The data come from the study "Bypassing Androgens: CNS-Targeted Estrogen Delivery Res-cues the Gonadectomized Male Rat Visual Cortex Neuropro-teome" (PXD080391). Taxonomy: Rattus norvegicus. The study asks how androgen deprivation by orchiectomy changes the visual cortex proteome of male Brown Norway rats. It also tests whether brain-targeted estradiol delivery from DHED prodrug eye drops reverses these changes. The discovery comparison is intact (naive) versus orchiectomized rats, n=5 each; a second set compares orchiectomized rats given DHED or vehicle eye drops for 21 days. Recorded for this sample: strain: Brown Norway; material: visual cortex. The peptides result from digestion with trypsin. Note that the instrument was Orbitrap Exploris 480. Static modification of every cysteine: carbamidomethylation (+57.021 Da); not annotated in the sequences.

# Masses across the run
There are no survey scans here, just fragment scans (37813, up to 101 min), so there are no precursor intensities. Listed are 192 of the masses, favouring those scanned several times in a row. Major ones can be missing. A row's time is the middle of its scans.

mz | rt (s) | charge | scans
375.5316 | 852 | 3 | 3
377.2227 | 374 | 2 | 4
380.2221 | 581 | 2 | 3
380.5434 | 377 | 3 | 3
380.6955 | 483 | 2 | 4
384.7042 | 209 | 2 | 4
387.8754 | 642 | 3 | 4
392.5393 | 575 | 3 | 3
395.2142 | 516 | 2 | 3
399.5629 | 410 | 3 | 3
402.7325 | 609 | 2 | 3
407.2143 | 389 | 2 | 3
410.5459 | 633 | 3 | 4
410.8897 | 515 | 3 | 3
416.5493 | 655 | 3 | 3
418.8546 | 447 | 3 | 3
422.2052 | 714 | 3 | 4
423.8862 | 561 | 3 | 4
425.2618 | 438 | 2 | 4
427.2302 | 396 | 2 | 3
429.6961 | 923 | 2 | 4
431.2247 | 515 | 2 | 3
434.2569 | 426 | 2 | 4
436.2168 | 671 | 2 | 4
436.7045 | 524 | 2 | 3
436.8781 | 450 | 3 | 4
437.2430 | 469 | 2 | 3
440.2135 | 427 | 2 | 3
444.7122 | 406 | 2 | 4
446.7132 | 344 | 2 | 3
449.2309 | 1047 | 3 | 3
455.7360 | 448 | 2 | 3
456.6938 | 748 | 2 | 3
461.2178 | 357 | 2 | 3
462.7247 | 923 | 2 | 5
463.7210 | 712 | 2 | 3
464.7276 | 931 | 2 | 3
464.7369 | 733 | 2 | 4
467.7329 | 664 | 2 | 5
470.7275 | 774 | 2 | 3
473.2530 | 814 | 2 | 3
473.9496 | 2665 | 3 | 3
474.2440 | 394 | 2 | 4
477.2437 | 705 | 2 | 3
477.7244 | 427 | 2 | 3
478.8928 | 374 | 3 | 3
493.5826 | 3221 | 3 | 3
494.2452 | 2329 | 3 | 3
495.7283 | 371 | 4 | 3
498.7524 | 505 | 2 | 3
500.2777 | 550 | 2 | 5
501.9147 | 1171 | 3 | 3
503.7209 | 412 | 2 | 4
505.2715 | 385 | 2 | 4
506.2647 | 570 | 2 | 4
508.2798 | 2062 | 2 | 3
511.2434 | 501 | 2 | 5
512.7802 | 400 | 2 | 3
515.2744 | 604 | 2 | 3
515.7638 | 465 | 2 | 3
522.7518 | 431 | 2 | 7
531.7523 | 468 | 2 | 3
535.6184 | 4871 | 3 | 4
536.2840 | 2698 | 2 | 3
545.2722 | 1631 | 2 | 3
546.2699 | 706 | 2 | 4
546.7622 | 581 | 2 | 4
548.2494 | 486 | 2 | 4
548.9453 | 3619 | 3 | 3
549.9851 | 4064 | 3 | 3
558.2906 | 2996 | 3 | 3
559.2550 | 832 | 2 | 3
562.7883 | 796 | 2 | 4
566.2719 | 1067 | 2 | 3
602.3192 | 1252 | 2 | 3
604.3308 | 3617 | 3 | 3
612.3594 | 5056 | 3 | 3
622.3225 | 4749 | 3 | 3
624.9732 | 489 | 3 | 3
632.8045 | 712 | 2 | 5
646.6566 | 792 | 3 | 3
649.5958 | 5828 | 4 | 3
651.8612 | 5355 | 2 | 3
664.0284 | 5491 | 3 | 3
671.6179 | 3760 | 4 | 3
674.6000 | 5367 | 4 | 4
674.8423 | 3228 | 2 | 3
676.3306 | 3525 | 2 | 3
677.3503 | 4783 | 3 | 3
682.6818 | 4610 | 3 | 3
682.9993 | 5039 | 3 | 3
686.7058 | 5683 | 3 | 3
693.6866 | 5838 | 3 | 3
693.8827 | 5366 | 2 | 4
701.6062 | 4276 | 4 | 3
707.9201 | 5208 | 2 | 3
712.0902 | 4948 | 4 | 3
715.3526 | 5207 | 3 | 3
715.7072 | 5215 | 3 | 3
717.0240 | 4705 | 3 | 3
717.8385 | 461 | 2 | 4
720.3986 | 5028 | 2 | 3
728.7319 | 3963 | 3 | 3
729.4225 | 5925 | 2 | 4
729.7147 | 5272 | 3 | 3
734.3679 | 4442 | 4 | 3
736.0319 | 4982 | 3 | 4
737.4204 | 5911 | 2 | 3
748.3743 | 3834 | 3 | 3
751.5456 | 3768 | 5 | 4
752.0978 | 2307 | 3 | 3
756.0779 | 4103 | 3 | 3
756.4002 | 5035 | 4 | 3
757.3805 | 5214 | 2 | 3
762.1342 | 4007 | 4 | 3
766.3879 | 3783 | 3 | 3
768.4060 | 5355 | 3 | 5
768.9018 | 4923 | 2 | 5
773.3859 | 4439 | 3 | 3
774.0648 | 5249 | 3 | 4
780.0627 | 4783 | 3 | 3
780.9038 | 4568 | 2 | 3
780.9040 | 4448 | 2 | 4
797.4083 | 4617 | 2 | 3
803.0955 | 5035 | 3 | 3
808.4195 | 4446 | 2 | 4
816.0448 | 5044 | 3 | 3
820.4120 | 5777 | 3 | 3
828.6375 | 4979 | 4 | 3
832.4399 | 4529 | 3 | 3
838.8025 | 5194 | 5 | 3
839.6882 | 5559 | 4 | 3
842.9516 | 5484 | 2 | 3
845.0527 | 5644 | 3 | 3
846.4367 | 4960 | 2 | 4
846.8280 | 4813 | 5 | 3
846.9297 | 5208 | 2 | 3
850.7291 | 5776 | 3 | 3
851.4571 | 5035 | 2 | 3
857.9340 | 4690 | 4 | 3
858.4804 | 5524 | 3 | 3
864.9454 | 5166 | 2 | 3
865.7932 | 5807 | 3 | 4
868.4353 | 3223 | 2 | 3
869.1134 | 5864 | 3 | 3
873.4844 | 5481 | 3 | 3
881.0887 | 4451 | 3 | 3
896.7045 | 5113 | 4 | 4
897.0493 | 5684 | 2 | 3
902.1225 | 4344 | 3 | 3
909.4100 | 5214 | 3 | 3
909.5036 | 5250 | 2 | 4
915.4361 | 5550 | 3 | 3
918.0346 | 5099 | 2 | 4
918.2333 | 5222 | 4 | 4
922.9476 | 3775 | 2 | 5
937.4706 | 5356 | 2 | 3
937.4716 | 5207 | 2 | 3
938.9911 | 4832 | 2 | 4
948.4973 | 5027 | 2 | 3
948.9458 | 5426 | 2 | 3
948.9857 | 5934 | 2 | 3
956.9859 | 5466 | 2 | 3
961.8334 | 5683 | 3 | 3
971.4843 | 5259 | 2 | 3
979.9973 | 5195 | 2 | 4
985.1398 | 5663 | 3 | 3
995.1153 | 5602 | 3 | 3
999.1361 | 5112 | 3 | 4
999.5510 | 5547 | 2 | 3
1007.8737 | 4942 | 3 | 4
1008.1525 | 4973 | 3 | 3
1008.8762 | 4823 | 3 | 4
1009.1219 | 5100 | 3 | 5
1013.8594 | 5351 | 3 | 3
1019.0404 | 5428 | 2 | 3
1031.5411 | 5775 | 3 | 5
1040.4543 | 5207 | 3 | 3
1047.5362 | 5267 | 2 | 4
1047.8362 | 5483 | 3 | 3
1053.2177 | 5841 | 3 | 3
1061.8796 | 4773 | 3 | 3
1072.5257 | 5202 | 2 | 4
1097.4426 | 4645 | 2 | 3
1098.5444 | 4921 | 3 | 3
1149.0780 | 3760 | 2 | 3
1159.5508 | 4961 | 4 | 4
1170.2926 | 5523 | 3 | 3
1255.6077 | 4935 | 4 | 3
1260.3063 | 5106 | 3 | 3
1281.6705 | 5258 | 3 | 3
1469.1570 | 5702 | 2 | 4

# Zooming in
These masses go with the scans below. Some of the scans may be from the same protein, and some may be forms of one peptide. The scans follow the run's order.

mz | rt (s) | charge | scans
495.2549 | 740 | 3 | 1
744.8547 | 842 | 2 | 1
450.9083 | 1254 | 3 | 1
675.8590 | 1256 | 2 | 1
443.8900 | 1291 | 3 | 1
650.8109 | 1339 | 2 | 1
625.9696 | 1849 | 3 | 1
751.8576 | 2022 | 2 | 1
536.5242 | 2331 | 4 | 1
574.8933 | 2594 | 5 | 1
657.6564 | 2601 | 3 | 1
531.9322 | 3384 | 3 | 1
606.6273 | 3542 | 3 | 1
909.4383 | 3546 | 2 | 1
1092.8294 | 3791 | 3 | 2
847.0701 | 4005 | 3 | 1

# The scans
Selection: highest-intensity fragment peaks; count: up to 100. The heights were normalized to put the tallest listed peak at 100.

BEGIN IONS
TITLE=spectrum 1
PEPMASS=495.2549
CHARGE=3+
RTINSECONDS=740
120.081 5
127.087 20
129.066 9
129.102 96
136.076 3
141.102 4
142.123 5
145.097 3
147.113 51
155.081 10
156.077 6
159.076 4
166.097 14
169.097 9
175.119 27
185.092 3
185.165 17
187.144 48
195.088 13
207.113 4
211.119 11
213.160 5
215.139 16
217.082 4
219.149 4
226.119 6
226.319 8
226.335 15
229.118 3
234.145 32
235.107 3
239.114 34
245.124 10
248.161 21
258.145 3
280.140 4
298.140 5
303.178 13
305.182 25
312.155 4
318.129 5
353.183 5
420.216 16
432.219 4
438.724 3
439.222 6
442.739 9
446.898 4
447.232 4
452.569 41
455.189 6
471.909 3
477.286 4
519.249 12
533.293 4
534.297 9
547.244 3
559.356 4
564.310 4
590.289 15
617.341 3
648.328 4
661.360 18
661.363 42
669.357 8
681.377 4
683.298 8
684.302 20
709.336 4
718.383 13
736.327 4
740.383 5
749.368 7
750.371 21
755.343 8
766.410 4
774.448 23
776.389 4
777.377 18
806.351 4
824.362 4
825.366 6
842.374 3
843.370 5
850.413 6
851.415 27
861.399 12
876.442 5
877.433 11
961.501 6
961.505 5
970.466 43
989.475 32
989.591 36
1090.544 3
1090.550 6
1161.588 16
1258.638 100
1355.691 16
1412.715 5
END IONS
Best hit: AGPPAEKDKASEQR
Reliability: secure
Other contenders: n/a
Explained peaks:
129.066 b2
175.119 y1
226.119 b3
298.140 PAE internal
303.178 y2
420.216 y11 3+
432.219 y3
439.222 b9-NH3 2+
452.569 y12 3+
519.249 y4
590.289 y5
669.357 PAEKDK internal
718.383 y6
877.433 b9-NH3
961.505 y8
1090.550 y9
1161.588 y10
1258.638 y11
1355.691 y12
1412.715 y13

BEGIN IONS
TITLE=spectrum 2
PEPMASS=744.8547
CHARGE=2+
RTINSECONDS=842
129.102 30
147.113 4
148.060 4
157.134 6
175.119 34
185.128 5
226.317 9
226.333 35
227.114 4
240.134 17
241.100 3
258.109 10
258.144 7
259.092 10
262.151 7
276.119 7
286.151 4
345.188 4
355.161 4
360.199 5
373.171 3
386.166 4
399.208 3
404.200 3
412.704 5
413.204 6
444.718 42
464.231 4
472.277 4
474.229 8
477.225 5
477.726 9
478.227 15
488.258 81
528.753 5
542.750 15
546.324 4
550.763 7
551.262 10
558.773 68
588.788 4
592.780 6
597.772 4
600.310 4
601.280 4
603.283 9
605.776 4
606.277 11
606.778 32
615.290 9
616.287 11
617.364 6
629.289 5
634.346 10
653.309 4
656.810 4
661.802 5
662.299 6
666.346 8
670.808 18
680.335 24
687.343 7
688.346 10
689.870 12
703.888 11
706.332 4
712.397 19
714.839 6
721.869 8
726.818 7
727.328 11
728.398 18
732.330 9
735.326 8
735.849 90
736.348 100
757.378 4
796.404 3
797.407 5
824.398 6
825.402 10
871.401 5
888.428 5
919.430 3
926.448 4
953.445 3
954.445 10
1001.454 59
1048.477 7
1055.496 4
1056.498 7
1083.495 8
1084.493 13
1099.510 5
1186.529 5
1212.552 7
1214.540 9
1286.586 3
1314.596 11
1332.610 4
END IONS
Best hit: EKDLDREDQGQR
Reliability: secure
Other contenders: n/a
Explained peaks:
175.119 y1
240.134 b2-H2O
258.144 b2
286.151 y2-NH3
355.161 b3-H2O
360.199 y3
373.171 b3
444.718 y7 2+
488.258 y4
558.773 y9 2+
601.280 b5
603.283 y5
616.287 y10 2+
680.335 y11 2+
732.330 y6
735.849 p-H2O 2+
736.348 p-NH3 2+
757.378 b6
871.401 y7-NH3
888.428 y7
1001.454 b8
1099.510 y9-NH3
1186.529 b10
1214.540 y10-NH3
1314.596 b11
Apparently also in the isolation window: SRTPSASHEEQQE, charge 2, m/z 743.33; its peaks: y1 148.060, y2 276.119, b3 345.188, b6 600.310, b7 687.343, b8 824.398, b9 953.445

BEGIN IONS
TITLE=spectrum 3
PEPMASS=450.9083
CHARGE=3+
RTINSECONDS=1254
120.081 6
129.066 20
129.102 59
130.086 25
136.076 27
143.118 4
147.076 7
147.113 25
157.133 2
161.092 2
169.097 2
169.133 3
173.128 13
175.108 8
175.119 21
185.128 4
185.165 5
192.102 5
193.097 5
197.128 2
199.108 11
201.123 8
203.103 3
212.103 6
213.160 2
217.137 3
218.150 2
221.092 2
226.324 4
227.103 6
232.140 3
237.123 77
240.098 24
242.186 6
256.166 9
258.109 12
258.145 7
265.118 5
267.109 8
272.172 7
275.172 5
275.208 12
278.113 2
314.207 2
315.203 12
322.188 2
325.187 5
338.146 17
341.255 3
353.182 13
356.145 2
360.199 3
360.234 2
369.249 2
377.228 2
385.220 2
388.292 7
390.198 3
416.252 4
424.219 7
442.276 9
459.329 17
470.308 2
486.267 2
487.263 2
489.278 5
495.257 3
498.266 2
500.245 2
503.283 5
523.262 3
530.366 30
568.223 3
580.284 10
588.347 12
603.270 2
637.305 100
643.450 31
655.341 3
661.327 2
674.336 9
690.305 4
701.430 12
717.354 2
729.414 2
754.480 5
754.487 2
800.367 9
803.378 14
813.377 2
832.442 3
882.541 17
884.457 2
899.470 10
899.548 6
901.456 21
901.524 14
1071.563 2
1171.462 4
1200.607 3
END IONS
Best hit: TTTSKETVLDQK
Reliability: probable
Other contenders: n/a
Explained peaks:
129.102 y1-H2O
130.086 y1-NH3
147.113 y1
175.108 a2
203.103 b2
258.145 y2-NH3
275.172 y2
390.198 y3
503.283 y4
832.442 y7

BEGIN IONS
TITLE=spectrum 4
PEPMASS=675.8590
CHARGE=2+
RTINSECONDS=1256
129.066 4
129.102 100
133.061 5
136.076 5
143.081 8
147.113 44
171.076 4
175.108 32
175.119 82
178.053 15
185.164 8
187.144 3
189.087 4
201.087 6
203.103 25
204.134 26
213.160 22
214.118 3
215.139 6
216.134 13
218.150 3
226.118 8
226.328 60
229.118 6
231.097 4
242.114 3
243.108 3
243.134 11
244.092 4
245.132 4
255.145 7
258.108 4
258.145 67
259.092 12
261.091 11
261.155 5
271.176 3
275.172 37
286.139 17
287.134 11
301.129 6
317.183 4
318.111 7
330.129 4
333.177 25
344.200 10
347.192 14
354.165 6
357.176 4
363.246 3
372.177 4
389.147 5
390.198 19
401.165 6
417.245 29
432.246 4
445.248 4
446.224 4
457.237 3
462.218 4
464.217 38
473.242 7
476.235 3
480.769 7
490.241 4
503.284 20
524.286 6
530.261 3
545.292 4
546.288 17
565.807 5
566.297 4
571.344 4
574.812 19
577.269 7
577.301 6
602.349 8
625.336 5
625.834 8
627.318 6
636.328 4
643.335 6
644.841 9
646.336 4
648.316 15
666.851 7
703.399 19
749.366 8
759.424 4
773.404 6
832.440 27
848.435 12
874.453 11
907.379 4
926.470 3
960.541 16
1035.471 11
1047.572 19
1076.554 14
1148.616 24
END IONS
The same neutral mass as scan 3, in a different charge state and at about the same time. The peaks in common include scan 3's b2, y1, y2, y3, y4 and y7.
Best hit: TTTSKETVLDQK
Reliability: secure
Other contenders: n/a
Explained peaks:
129.102 y1-H2O
147.113 y1
175.108 a2
203.103 b2
258.145 y2-NH3
275.172 y2
286.139 b3-H2O
317.183 TSK internal
357.176 LDQ internal
390.198 y3
446.224 TSKE internal
480.769 y8 2+
503.284 y4
524.286 y9 2+
530.261 b10-NH3 2+
565.807 y10-H2O 2+
566.297 y10-NH3 2+
574.812 y10 2+
602.349 y5
625.336 y11 2+
648.316 b6
666.851 p-H2O 2+
703.399 y6
749.366 b7
832.440 y7
848.435 b8
960.541 y8
1047.572 y9
1076.554 b10
1148.616 y10

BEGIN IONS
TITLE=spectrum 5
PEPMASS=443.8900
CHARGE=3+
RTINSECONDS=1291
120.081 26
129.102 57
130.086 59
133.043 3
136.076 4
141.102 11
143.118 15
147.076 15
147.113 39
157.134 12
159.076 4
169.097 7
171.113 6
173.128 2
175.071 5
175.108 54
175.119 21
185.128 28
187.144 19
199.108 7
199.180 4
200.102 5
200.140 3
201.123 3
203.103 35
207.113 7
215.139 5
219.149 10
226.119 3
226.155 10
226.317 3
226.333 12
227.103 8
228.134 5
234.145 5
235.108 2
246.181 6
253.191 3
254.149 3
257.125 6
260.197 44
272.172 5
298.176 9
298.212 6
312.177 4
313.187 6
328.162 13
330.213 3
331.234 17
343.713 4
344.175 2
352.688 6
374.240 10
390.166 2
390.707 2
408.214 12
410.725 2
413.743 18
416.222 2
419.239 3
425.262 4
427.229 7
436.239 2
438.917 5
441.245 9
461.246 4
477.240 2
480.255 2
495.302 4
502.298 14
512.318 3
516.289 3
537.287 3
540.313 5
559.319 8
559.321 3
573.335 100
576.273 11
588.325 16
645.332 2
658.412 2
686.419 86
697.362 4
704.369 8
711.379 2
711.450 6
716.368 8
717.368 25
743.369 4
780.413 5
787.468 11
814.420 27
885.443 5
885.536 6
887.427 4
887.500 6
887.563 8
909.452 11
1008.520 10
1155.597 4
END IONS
Best hit: SSFVEDKTTTSK
Reliability: secure
Other contenders: n/a
Explained peaks:
120.081 F immonium
129.102 y1-H2O
130.086 y1-NH3
147.076 a2
147.113 y1
175.071 b2
234.145 y2
390.707 y7 2+
436.239 y4
537.287 y5
780.413 y7
909.452 y8
1008.520 y9
1155.597 y10
Apparently also in the isolation window: TTIAQQVK, charge 2, m/z 444.76; its peaks: b2 203.103, y2 246.181, y3 374.240, y4 502.298, y5 573.335, y6 686.419, y7 787.468

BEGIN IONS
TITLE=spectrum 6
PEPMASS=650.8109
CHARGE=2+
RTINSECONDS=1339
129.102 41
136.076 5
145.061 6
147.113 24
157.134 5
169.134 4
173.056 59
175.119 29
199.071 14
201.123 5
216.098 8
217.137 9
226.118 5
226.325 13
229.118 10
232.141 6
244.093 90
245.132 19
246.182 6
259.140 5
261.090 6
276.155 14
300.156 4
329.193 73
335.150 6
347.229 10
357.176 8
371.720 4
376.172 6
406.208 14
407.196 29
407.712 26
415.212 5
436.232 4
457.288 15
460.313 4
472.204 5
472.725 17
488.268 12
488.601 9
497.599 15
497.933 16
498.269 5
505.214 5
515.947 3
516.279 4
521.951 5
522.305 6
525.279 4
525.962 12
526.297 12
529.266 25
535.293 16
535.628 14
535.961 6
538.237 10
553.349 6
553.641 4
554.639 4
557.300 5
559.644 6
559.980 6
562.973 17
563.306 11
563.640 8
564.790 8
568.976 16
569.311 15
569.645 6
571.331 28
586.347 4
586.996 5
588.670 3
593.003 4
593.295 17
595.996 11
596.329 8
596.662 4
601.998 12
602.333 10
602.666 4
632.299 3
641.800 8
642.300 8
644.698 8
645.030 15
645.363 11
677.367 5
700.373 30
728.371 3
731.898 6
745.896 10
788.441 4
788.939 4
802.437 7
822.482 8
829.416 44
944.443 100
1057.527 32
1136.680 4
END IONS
Best hit: DGALDEENKPGR
Reliability: secure
Other contenders: n/a
Explained peaks:
145.061 a2
173.056 b2
175.119 y1
201.123 LD-CO internal
216.098 a3
229.118 LD internal
232.141 y2
244.093 b3
300.156 ALD internal
329.193 y3
357.176 b4
406.208 y7-H2O 2+
415.212 y7 2+
457.288 y4
472.204 b5
472.725 y8 2+
529.266 y9 2+
564.790 y10 2+
571.331 y5
593.295 y11 2+
641.800 p-H2O 2+
642.300 p-NH3 2+
700.373 y6
829.416 y7
944.443 y8
1057.527 y9
Apparently also in the isolation window: RAVSREDSVKPGAHLTVK, charge 3, m/z 650.70; its peaks: y1 147.113, y2 246.182, y3 347.229, y4 460.313, y8 822.482, y11 1136.680

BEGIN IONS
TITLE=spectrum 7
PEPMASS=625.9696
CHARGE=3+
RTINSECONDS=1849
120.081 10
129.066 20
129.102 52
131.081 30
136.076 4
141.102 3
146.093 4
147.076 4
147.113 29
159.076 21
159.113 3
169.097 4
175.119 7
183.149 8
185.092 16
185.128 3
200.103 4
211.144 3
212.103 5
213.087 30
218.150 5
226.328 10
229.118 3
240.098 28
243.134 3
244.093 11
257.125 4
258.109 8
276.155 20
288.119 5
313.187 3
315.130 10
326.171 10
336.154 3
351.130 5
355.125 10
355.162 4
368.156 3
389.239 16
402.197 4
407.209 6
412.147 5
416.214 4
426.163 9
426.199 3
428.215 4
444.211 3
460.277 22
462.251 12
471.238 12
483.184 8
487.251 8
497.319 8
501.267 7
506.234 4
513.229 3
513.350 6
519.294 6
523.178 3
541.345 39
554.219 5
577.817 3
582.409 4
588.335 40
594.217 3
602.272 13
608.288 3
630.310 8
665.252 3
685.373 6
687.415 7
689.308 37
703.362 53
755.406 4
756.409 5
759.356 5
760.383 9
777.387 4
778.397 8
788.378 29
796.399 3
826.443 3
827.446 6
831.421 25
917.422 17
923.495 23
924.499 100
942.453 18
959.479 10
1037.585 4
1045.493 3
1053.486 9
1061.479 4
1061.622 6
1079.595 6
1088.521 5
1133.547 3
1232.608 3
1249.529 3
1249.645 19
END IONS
Best hit: SAEKADSVEQQDGAALEK
Reliability: secure
Other contenders: n/a
Explained peaks:
129.102 y1-H2O
131.081 a2
147.113 y1
159.076 b2
200.103 GAA internal
244.093 DGA internal
276.155 y2
288.119 b3
313.187 GAAL internal
315.130 DGAA internal
336.154 b7-H2O 2+
389.239 y3
402.197 KADS internal
407.209 y8-H2O 2+
416.214 b4
444.211 EKAD internal
460.277 y4
471.238 y9-H2O 2+
487.251 b5
588.335 y6
689.308 b7
703.362 y7
760.383 a8
788.378 b8
831.421 y8
917.422 b9
942.453 y9-NH3
959.479 y9
1088.521 y10

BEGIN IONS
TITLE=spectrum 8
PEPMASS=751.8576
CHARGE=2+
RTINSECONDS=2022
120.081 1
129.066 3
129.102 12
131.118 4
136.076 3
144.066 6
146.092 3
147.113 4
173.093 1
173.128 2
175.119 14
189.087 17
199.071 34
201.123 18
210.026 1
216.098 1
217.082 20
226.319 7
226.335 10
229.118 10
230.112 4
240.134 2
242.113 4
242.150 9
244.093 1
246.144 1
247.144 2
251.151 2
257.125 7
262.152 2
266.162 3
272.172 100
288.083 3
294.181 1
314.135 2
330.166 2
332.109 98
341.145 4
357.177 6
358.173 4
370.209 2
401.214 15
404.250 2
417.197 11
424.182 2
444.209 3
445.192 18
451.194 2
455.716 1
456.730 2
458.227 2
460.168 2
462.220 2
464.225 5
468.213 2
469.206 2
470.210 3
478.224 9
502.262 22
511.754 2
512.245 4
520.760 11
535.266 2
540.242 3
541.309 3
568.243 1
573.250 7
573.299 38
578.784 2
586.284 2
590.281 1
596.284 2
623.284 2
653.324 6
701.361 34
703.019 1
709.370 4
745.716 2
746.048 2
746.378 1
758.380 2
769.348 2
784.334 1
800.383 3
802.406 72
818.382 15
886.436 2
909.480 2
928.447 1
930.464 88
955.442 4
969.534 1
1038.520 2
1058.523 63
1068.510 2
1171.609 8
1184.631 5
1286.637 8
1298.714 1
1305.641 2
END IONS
Best hit: DTDLQQTQATEPR
Reliability: secure
Other contenders: n/a
Explained peaks:
173.093 AT internal
175.119 y1
189.087 a2
199.071 b2-H2O
201.123 DL-CO internal
217.082 b2
229.118 DL internal
230.112 QT internal
242.150 LQ internal
257.125 QQ internal
272.172 y2
330.166 TDL internal
332.109 b3
357.177 DLQ internal
358.173 QQT internal
370.209 LQQ internal
401.214 y3
417.197 a4
445.192 b4
456.730 y8-H2O 2+
458.227 TDLQ internal
502.262 y4
520.760 y9-H2O 2+
573.250 b5
573.299 y5
701.361 y6
802.406 y7
930.464 y8
1058.523 y9
1171.609 y10
1286.637 y11

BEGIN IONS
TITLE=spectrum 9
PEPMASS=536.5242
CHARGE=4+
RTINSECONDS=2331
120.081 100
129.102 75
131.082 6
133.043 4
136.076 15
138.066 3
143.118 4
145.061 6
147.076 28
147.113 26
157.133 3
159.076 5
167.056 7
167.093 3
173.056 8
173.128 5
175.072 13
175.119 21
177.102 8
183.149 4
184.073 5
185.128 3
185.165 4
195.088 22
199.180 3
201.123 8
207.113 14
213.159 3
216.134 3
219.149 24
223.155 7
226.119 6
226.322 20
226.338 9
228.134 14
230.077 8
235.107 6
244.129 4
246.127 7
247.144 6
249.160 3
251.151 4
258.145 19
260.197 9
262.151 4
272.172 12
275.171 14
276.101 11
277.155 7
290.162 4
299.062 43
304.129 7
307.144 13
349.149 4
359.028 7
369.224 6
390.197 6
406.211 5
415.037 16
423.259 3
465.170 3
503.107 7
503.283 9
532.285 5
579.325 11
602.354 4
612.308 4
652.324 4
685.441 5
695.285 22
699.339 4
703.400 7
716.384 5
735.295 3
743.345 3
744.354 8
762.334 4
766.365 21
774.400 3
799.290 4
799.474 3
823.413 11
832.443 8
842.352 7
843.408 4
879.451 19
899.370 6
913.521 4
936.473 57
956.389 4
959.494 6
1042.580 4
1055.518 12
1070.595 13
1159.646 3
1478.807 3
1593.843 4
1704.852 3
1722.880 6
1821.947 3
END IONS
Against scan 4, the neutral mass is about 792.36 Da heavier. The peaks in common include that scan's y1, y2, y3, y4, y5, y6 and y7.
Best hit: SSFVEDKTTTSKETVLDQK
Reliability: secure
Other contenders: n/a
Explained peaks:
120.081 F immonium
129.102 y1-H2O
147.076 a2
147.113 y1
175.072 b2
258.145 y2-NH3
275.171 y2
304.129 b3-H2O
390.197 y3
503.283 y4
602.354 y5
703.400 y6
832.443 y7
1478.807 y13
1593.843 y14
1722.880 y15
1821.947 y16

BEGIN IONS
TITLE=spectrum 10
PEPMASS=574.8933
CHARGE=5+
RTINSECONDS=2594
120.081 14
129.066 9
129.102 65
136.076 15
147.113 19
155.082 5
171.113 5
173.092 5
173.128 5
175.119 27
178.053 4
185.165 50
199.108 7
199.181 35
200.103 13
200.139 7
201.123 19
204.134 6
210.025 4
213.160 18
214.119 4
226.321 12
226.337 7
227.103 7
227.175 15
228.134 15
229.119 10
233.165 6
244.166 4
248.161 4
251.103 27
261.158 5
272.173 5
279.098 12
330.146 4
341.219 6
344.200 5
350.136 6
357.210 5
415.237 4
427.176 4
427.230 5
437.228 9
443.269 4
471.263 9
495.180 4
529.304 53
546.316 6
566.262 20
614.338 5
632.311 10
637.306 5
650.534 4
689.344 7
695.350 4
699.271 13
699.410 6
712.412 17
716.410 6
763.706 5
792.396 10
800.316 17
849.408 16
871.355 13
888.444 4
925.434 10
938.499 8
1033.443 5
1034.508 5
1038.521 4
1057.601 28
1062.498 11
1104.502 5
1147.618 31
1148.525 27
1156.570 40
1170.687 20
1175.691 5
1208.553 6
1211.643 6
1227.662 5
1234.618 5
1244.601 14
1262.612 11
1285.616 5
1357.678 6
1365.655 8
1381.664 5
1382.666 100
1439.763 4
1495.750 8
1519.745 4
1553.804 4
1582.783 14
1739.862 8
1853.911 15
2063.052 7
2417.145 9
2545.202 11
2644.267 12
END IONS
Best hit: ILVQEDRAPEHSIPEPTQTDRAPDR
Reliability: probable
Other contenders: n/a
Explained peaks:
175.119 y1
199.181 a2
227.175 b2
341.219 LVQ internal
614.338 y5
1156.570 y10
1285.616 y11
1357.678 b12-H2O
1382.666 y12
1495.750 y13
1582.783 y14
2417.145 y21
2545.202 y22
2644.267 y23
Apparently also in the isolation window: LVEVNGENVEKETHQQVVSR, charge 4, m/z 574.30; its peaks: b2 213.160, y10 1211.643, y12 1439.763, y13 1553.804, y15 1739.862, y16 1853.911

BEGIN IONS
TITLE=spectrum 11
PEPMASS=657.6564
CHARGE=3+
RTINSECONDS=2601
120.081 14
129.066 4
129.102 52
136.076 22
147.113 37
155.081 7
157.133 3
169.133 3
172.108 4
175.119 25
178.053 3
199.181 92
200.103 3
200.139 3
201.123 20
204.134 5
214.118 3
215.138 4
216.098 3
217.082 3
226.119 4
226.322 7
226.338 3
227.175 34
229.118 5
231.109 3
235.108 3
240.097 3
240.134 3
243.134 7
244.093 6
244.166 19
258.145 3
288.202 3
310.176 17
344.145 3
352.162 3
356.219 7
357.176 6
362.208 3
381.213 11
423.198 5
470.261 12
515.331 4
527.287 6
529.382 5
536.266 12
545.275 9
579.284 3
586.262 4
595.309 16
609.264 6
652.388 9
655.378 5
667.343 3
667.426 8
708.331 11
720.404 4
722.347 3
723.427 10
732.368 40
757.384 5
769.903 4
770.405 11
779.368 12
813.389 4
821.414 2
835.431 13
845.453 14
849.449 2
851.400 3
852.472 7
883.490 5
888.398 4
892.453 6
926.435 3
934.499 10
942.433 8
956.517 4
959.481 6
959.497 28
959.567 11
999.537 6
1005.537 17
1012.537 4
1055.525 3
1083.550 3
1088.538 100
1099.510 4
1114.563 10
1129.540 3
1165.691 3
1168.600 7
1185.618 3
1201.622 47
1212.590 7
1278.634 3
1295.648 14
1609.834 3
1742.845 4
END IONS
Best hit: DLDEKDTAAELDKGPEPK
Reliability: probable
Other contenders: n/a
Explained peaks:
129.102 y1-H2O
147.113 y1
201.123 a2
229.118 b2
244.166 y2
344.145 b3
470.261 y4
527.287 y5
655.378 y6
770.405 y7
883.490 y8
888.398 b8
1012.537 y9
1742.845 y16
Apparently also in the isolation window: IIENLHDVAYK, charge 2, m/z 657.86; its peaks: b2 227.175, y2 310.176, b3 356.219, y3 381.213, y5 595.309, b6 720.404, y6 732.368, b7 835.431, y7 845.453, b8 934.499, y8 959.497, b9 1005.537, y9 1088.538, b10 1168.600, y10 1201.622

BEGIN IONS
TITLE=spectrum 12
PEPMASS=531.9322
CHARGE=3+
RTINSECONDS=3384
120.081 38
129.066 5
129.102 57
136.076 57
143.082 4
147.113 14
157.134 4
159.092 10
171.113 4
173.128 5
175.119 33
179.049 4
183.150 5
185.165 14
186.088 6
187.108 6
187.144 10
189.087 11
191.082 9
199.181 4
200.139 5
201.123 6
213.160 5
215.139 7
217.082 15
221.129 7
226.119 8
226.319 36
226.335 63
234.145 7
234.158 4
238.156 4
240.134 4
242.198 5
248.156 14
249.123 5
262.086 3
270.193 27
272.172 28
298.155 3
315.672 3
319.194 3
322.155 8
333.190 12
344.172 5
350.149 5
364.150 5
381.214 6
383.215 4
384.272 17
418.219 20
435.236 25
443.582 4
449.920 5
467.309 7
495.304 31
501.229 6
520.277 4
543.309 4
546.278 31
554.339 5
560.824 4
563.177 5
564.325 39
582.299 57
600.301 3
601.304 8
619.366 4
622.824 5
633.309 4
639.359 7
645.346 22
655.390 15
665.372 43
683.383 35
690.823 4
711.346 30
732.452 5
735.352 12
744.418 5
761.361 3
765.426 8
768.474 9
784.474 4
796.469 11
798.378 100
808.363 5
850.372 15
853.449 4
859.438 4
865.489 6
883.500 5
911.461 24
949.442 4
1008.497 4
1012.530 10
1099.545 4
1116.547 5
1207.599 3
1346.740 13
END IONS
Best hit: YWKEQDVVQGWR
Reliability: secure
Other contenders: n/a
Explained peaks:
136.076 Y immonium
159.092 W immonium
175.119 y1
322.155 a2
344.172 y2-NH3
350.149 b2
418.219 y3
546.278 y4
622.824 y10 2+
645.346 y5
735.352 b5
744.418 y6
850.372 b6
859.438 y7
949.442 b7
1116.547 y9
Apparently also in the isolation window: RIPQSTLSEFYPR, charge 3, m/z 531.95; its peaks: b2 270.193, y2 272.172, y3 435.236, b4 495.304, y4 582.299, b6 683.383, y5 711.346, b7 796.469, y6 798.378, b8 883.500, y7 911.461, y9 1099.545

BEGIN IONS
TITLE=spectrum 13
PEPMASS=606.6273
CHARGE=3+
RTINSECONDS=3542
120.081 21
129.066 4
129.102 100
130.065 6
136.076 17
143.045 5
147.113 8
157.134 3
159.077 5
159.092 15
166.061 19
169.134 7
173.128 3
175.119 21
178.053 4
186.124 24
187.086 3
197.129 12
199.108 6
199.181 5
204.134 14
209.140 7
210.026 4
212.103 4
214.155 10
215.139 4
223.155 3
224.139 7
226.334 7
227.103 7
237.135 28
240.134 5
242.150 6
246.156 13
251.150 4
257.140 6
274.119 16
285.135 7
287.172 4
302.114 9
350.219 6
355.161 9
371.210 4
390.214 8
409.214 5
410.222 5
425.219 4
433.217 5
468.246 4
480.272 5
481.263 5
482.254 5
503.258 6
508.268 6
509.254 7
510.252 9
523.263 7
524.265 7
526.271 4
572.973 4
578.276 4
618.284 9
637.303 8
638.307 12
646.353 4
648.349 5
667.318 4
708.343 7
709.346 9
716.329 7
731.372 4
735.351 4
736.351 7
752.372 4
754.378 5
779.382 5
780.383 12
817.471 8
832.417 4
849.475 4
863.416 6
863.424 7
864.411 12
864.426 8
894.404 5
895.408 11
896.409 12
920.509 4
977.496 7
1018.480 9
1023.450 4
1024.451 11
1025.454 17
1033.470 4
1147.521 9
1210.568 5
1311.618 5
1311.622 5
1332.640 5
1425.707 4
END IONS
Best hit: DWALGKEGETLDQEAR
Reliability: secure
Other contenders: n/a
Explained peaks:
159.092 W immonium
175.119 y1
246.156 y2
274.119 a2
302.114 b2
503.258 y4
618.284 y5
638.307 y11 2+
731.372 y6
832.417 y7
1018.480 y9
1147.521 y10
1332.640 y12

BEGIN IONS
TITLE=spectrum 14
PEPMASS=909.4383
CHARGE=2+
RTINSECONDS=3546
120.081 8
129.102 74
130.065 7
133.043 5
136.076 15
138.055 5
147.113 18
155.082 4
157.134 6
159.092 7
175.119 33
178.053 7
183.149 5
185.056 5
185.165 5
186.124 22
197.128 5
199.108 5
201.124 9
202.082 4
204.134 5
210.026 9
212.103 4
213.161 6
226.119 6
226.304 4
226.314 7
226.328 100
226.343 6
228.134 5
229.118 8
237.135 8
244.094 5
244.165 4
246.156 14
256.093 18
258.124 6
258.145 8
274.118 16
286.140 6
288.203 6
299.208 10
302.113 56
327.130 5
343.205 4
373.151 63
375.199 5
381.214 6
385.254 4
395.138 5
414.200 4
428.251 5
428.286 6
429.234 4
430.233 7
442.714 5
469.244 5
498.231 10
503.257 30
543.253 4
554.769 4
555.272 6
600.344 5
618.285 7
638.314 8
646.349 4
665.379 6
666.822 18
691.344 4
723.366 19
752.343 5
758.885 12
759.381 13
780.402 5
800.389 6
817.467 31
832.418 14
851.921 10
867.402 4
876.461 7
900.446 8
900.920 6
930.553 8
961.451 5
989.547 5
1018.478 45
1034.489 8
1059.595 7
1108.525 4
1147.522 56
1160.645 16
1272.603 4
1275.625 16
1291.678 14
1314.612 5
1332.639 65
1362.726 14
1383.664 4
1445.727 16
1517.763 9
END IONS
The same neutral mass as scan 13, at another charge and at about the same time. The peaks in common include that scan's y2, y4, y5, y7, y9, y10, y11 2+ and y12.
Best hit: DWALGKEGETLDQEAR
Reliability: secure
Other contenders: n/a
Explained peaks:
159.092 W immonium
175.119 y1
186.124 GK internal
201.124 LD-CO internal
229.118 LD internal
244.094 DQ internal
246.156 y2
258.124 WA internal
258.145 KE internal
274.118 a2
299.208 LGK internal
302.113 b2
373.151 b3
375.199 y3
428.251 LGKE internal
503.257 y4
543.253 b5
618.285 y5
638.314 y11 2+
666.822 y12 2+
723.366 y13 2+
758.885 y14 2+
759.381 y14 2+ isotope
800.389 b7
832.418 y7
851.921 y15 2+
900.920 p-NH3 2+
961.451 y8
1018.478 y9
1147.522 y10
1275.625 y11
1332.639 y12
1445.727 y13

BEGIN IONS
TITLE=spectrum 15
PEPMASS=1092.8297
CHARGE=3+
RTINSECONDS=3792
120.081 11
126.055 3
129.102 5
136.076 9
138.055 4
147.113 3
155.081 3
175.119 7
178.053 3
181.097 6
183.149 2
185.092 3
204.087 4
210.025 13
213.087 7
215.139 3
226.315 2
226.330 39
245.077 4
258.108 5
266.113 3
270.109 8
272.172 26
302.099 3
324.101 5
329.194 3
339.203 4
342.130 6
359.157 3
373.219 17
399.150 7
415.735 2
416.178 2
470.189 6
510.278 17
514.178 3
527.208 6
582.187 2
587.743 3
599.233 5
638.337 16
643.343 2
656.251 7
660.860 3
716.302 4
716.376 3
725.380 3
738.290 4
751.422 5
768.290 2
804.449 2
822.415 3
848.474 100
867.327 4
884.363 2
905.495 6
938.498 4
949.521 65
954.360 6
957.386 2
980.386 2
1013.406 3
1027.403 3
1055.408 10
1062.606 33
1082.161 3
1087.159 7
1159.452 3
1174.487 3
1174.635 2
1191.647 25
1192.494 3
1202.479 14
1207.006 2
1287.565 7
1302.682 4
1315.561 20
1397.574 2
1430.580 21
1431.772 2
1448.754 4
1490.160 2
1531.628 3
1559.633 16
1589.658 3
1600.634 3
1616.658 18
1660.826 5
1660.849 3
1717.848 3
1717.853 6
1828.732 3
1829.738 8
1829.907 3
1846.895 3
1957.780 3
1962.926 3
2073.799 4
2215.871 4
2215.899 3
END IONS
Best hit: YCEERESTFLDEGPDEQEITPLQHTPR
Reliability: secure
Other contenders: n/a
Explained peaks:
120.081 F immonium
136.076 Y immonium
155.081 GP internal
175.119 y1
185.092 PD-CO internal
213.087 PD internal
215.139 IT internal
245.077 DE internal
258.108 EQ internal
270.109 GPD internal
272.172 y2
302.099 DEG internal
324.101 b2
339.203 PLQ internal
342.130 PDE internal
373.219 y3
399.150 DEGP internal
415.735 y7-H2O 2+
470.189 PDEQ internal
510.278 y4
582.187 b4
599.233 PDEQE internal
638.337 y5
738.290 b5
751.422 y6
848.474 y7
867.327 b6
949.521 y8
954.360 b7
1055.408 b8
1062.606 y9
1087.159 p-NH3 3+
1174.487 a9
1191.647 y10
1202.479 b9
1287.565 a10
1302.682 y11-NH3
1315.561 b10
1430.580 b11
1448.754 y12
1531.628 a12
1559.633 b12
1616.658 b13
1660.826 y14
1717.848 y15
1828.732 b15
1846.895 y16
1957.780 b16

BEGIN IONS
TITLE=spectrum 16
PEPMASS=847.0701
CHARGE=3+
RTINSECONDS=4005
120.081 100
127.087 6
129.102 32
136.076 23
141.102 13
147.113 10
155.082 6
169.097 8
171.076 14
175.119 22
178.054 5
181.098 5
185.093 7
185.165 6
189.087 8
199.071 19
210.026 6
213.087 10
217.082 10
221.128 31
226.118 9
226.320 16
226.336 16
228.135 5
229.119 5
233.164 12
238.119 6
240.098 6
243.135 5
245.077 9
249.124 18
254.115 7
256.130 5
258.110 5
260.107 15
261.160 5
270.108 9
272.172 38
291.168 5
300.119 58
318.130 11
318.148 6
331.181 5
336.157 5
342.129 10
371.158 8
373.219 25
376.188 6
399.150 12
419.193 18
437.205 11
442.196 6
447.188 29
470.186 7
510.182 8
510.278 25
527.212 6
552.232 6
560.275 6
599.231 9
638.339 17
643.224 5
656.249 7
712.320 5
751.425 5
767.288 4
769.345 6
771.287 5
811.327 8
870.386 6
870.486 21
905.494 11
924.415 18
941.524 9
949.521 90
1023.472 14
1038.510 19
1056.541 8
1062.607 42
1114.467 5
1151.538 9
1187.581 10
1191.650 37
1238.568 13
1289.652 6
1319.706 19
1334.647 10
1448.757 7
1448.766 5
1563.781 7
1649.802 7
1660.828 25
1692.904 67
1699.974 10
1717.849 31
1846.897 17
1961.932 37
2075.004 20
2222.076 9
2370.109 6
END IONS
Compared with scan 15, this peptide measures about 737.28 Da lighter. Recurring here: that scan's y6, y8, y9, y10, y12, y14, y15 and y16. Moved by the same mass: scan 15's b7 to 217.082 (b2 here), b8 to 318.130 (b3 here).
Best hit: ESTFLDEGPDEQEITPLQHTPR
Reliability: secure
Other contenders: n/a
Explained peaks:
120.081 F immonium
127.087 GP-CO internal
155.082 GP internal
175.119 y1
185.093 PD-CO internal
189.087 a2
199.071 b2-H2O
213.087 PD internal
217.082 b2
221.128 TF-CO internal
229.119 LD internal
233.164 FL-CO internal
240.098 EQ-H2O internal
243.135 EI internal
245.077 DE internal
249.124 TF internal
258.110 EQ internal
261.160 FL internal
270.108 GPD internal
272.172 y2
300.119 b3-H2O
318.130 b3
336.157 STF internal
342.129 PDE internal
373.219 y3
376.188 FLD internal
399.150 DEGP internal
447.188 b4-H2O
470.186 PDEQ internal
510.278 y4
560.275 b5-H2O
599.231 PDEQE internal
638.339 y5
712.320 PDEQEI internal
751.425 y6
949.521 y8
1062.607 y9
1191.650 y10
1319.706 y11
1448.757 y12
1563.781 y13
1660.828 y14
1717.849 y15
1846.897 y16
1961.932 y17
2075.004 y18
2222.076 y19
Apparently also in the isolation window: MGAVFMDAPVSGGVGAAR, charge 2, m/z 846.91; its peaks: b3 260.107, y10 870.486, y11 941.524, y12 1056.541, y13 1187.581, y14 1334.647

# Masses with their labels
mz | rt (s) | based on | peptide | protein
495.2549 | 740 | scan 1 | AGPPAEKDKASEQR | Map1a
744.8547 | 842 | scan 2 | EKDLDREDQGQR | Map1a
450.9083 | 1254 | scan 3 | TTTSKETVLDQK | Map1a
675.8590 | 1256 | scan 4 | TTTSKETVLDQK | Map1a
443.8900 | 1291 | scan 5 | SSFVEDKTTTSK | Map1a
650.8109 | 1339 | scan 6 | DGALDEENKPGR | Map1a
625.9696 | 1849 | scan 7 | SAEKADSVEQQDGAALEK | Map1a
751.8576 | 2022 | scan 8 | DTDLQQTQATEPR | Map1a
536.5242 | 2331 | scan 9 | SSFVEDKTTTSKETVLDQK | Map1a
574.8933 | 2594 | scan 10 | ILVQEDRAPEHSIPEPTQTDRAPDR | Map1a
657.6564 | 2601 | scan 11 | DLDEKDTAAELDKGPEPK | Map1a
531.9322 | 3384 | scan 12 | YWKEQDVVQGWR | Map1a
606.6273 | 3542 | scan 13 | DWALGKEGETLDQEAR | Map1a
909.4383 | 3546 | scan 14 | DWALGKEGETLDQEAR | Map1a
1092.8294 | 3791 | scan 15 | YCEERESTFLDEGPDEQEITPLQHTPR | Map1a
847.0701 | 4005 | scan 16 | ESTFLDEGPDEQEITPLQHTPR | Map1a

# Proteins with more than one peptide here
- Scans 1, 2, 3, 4, 5, 6, 7, 8, 9, 10, 11, 12, 13, 14, 15 and 16: 14 peptides of Microtubule-associated protein 1A (Map1a, P34926). These scans cover residues 1359-1370, 1382-1438, 1467-1491, 1515-1530, 1549-1585, 1608-1619 and 1688-1714 of its 2774 residues.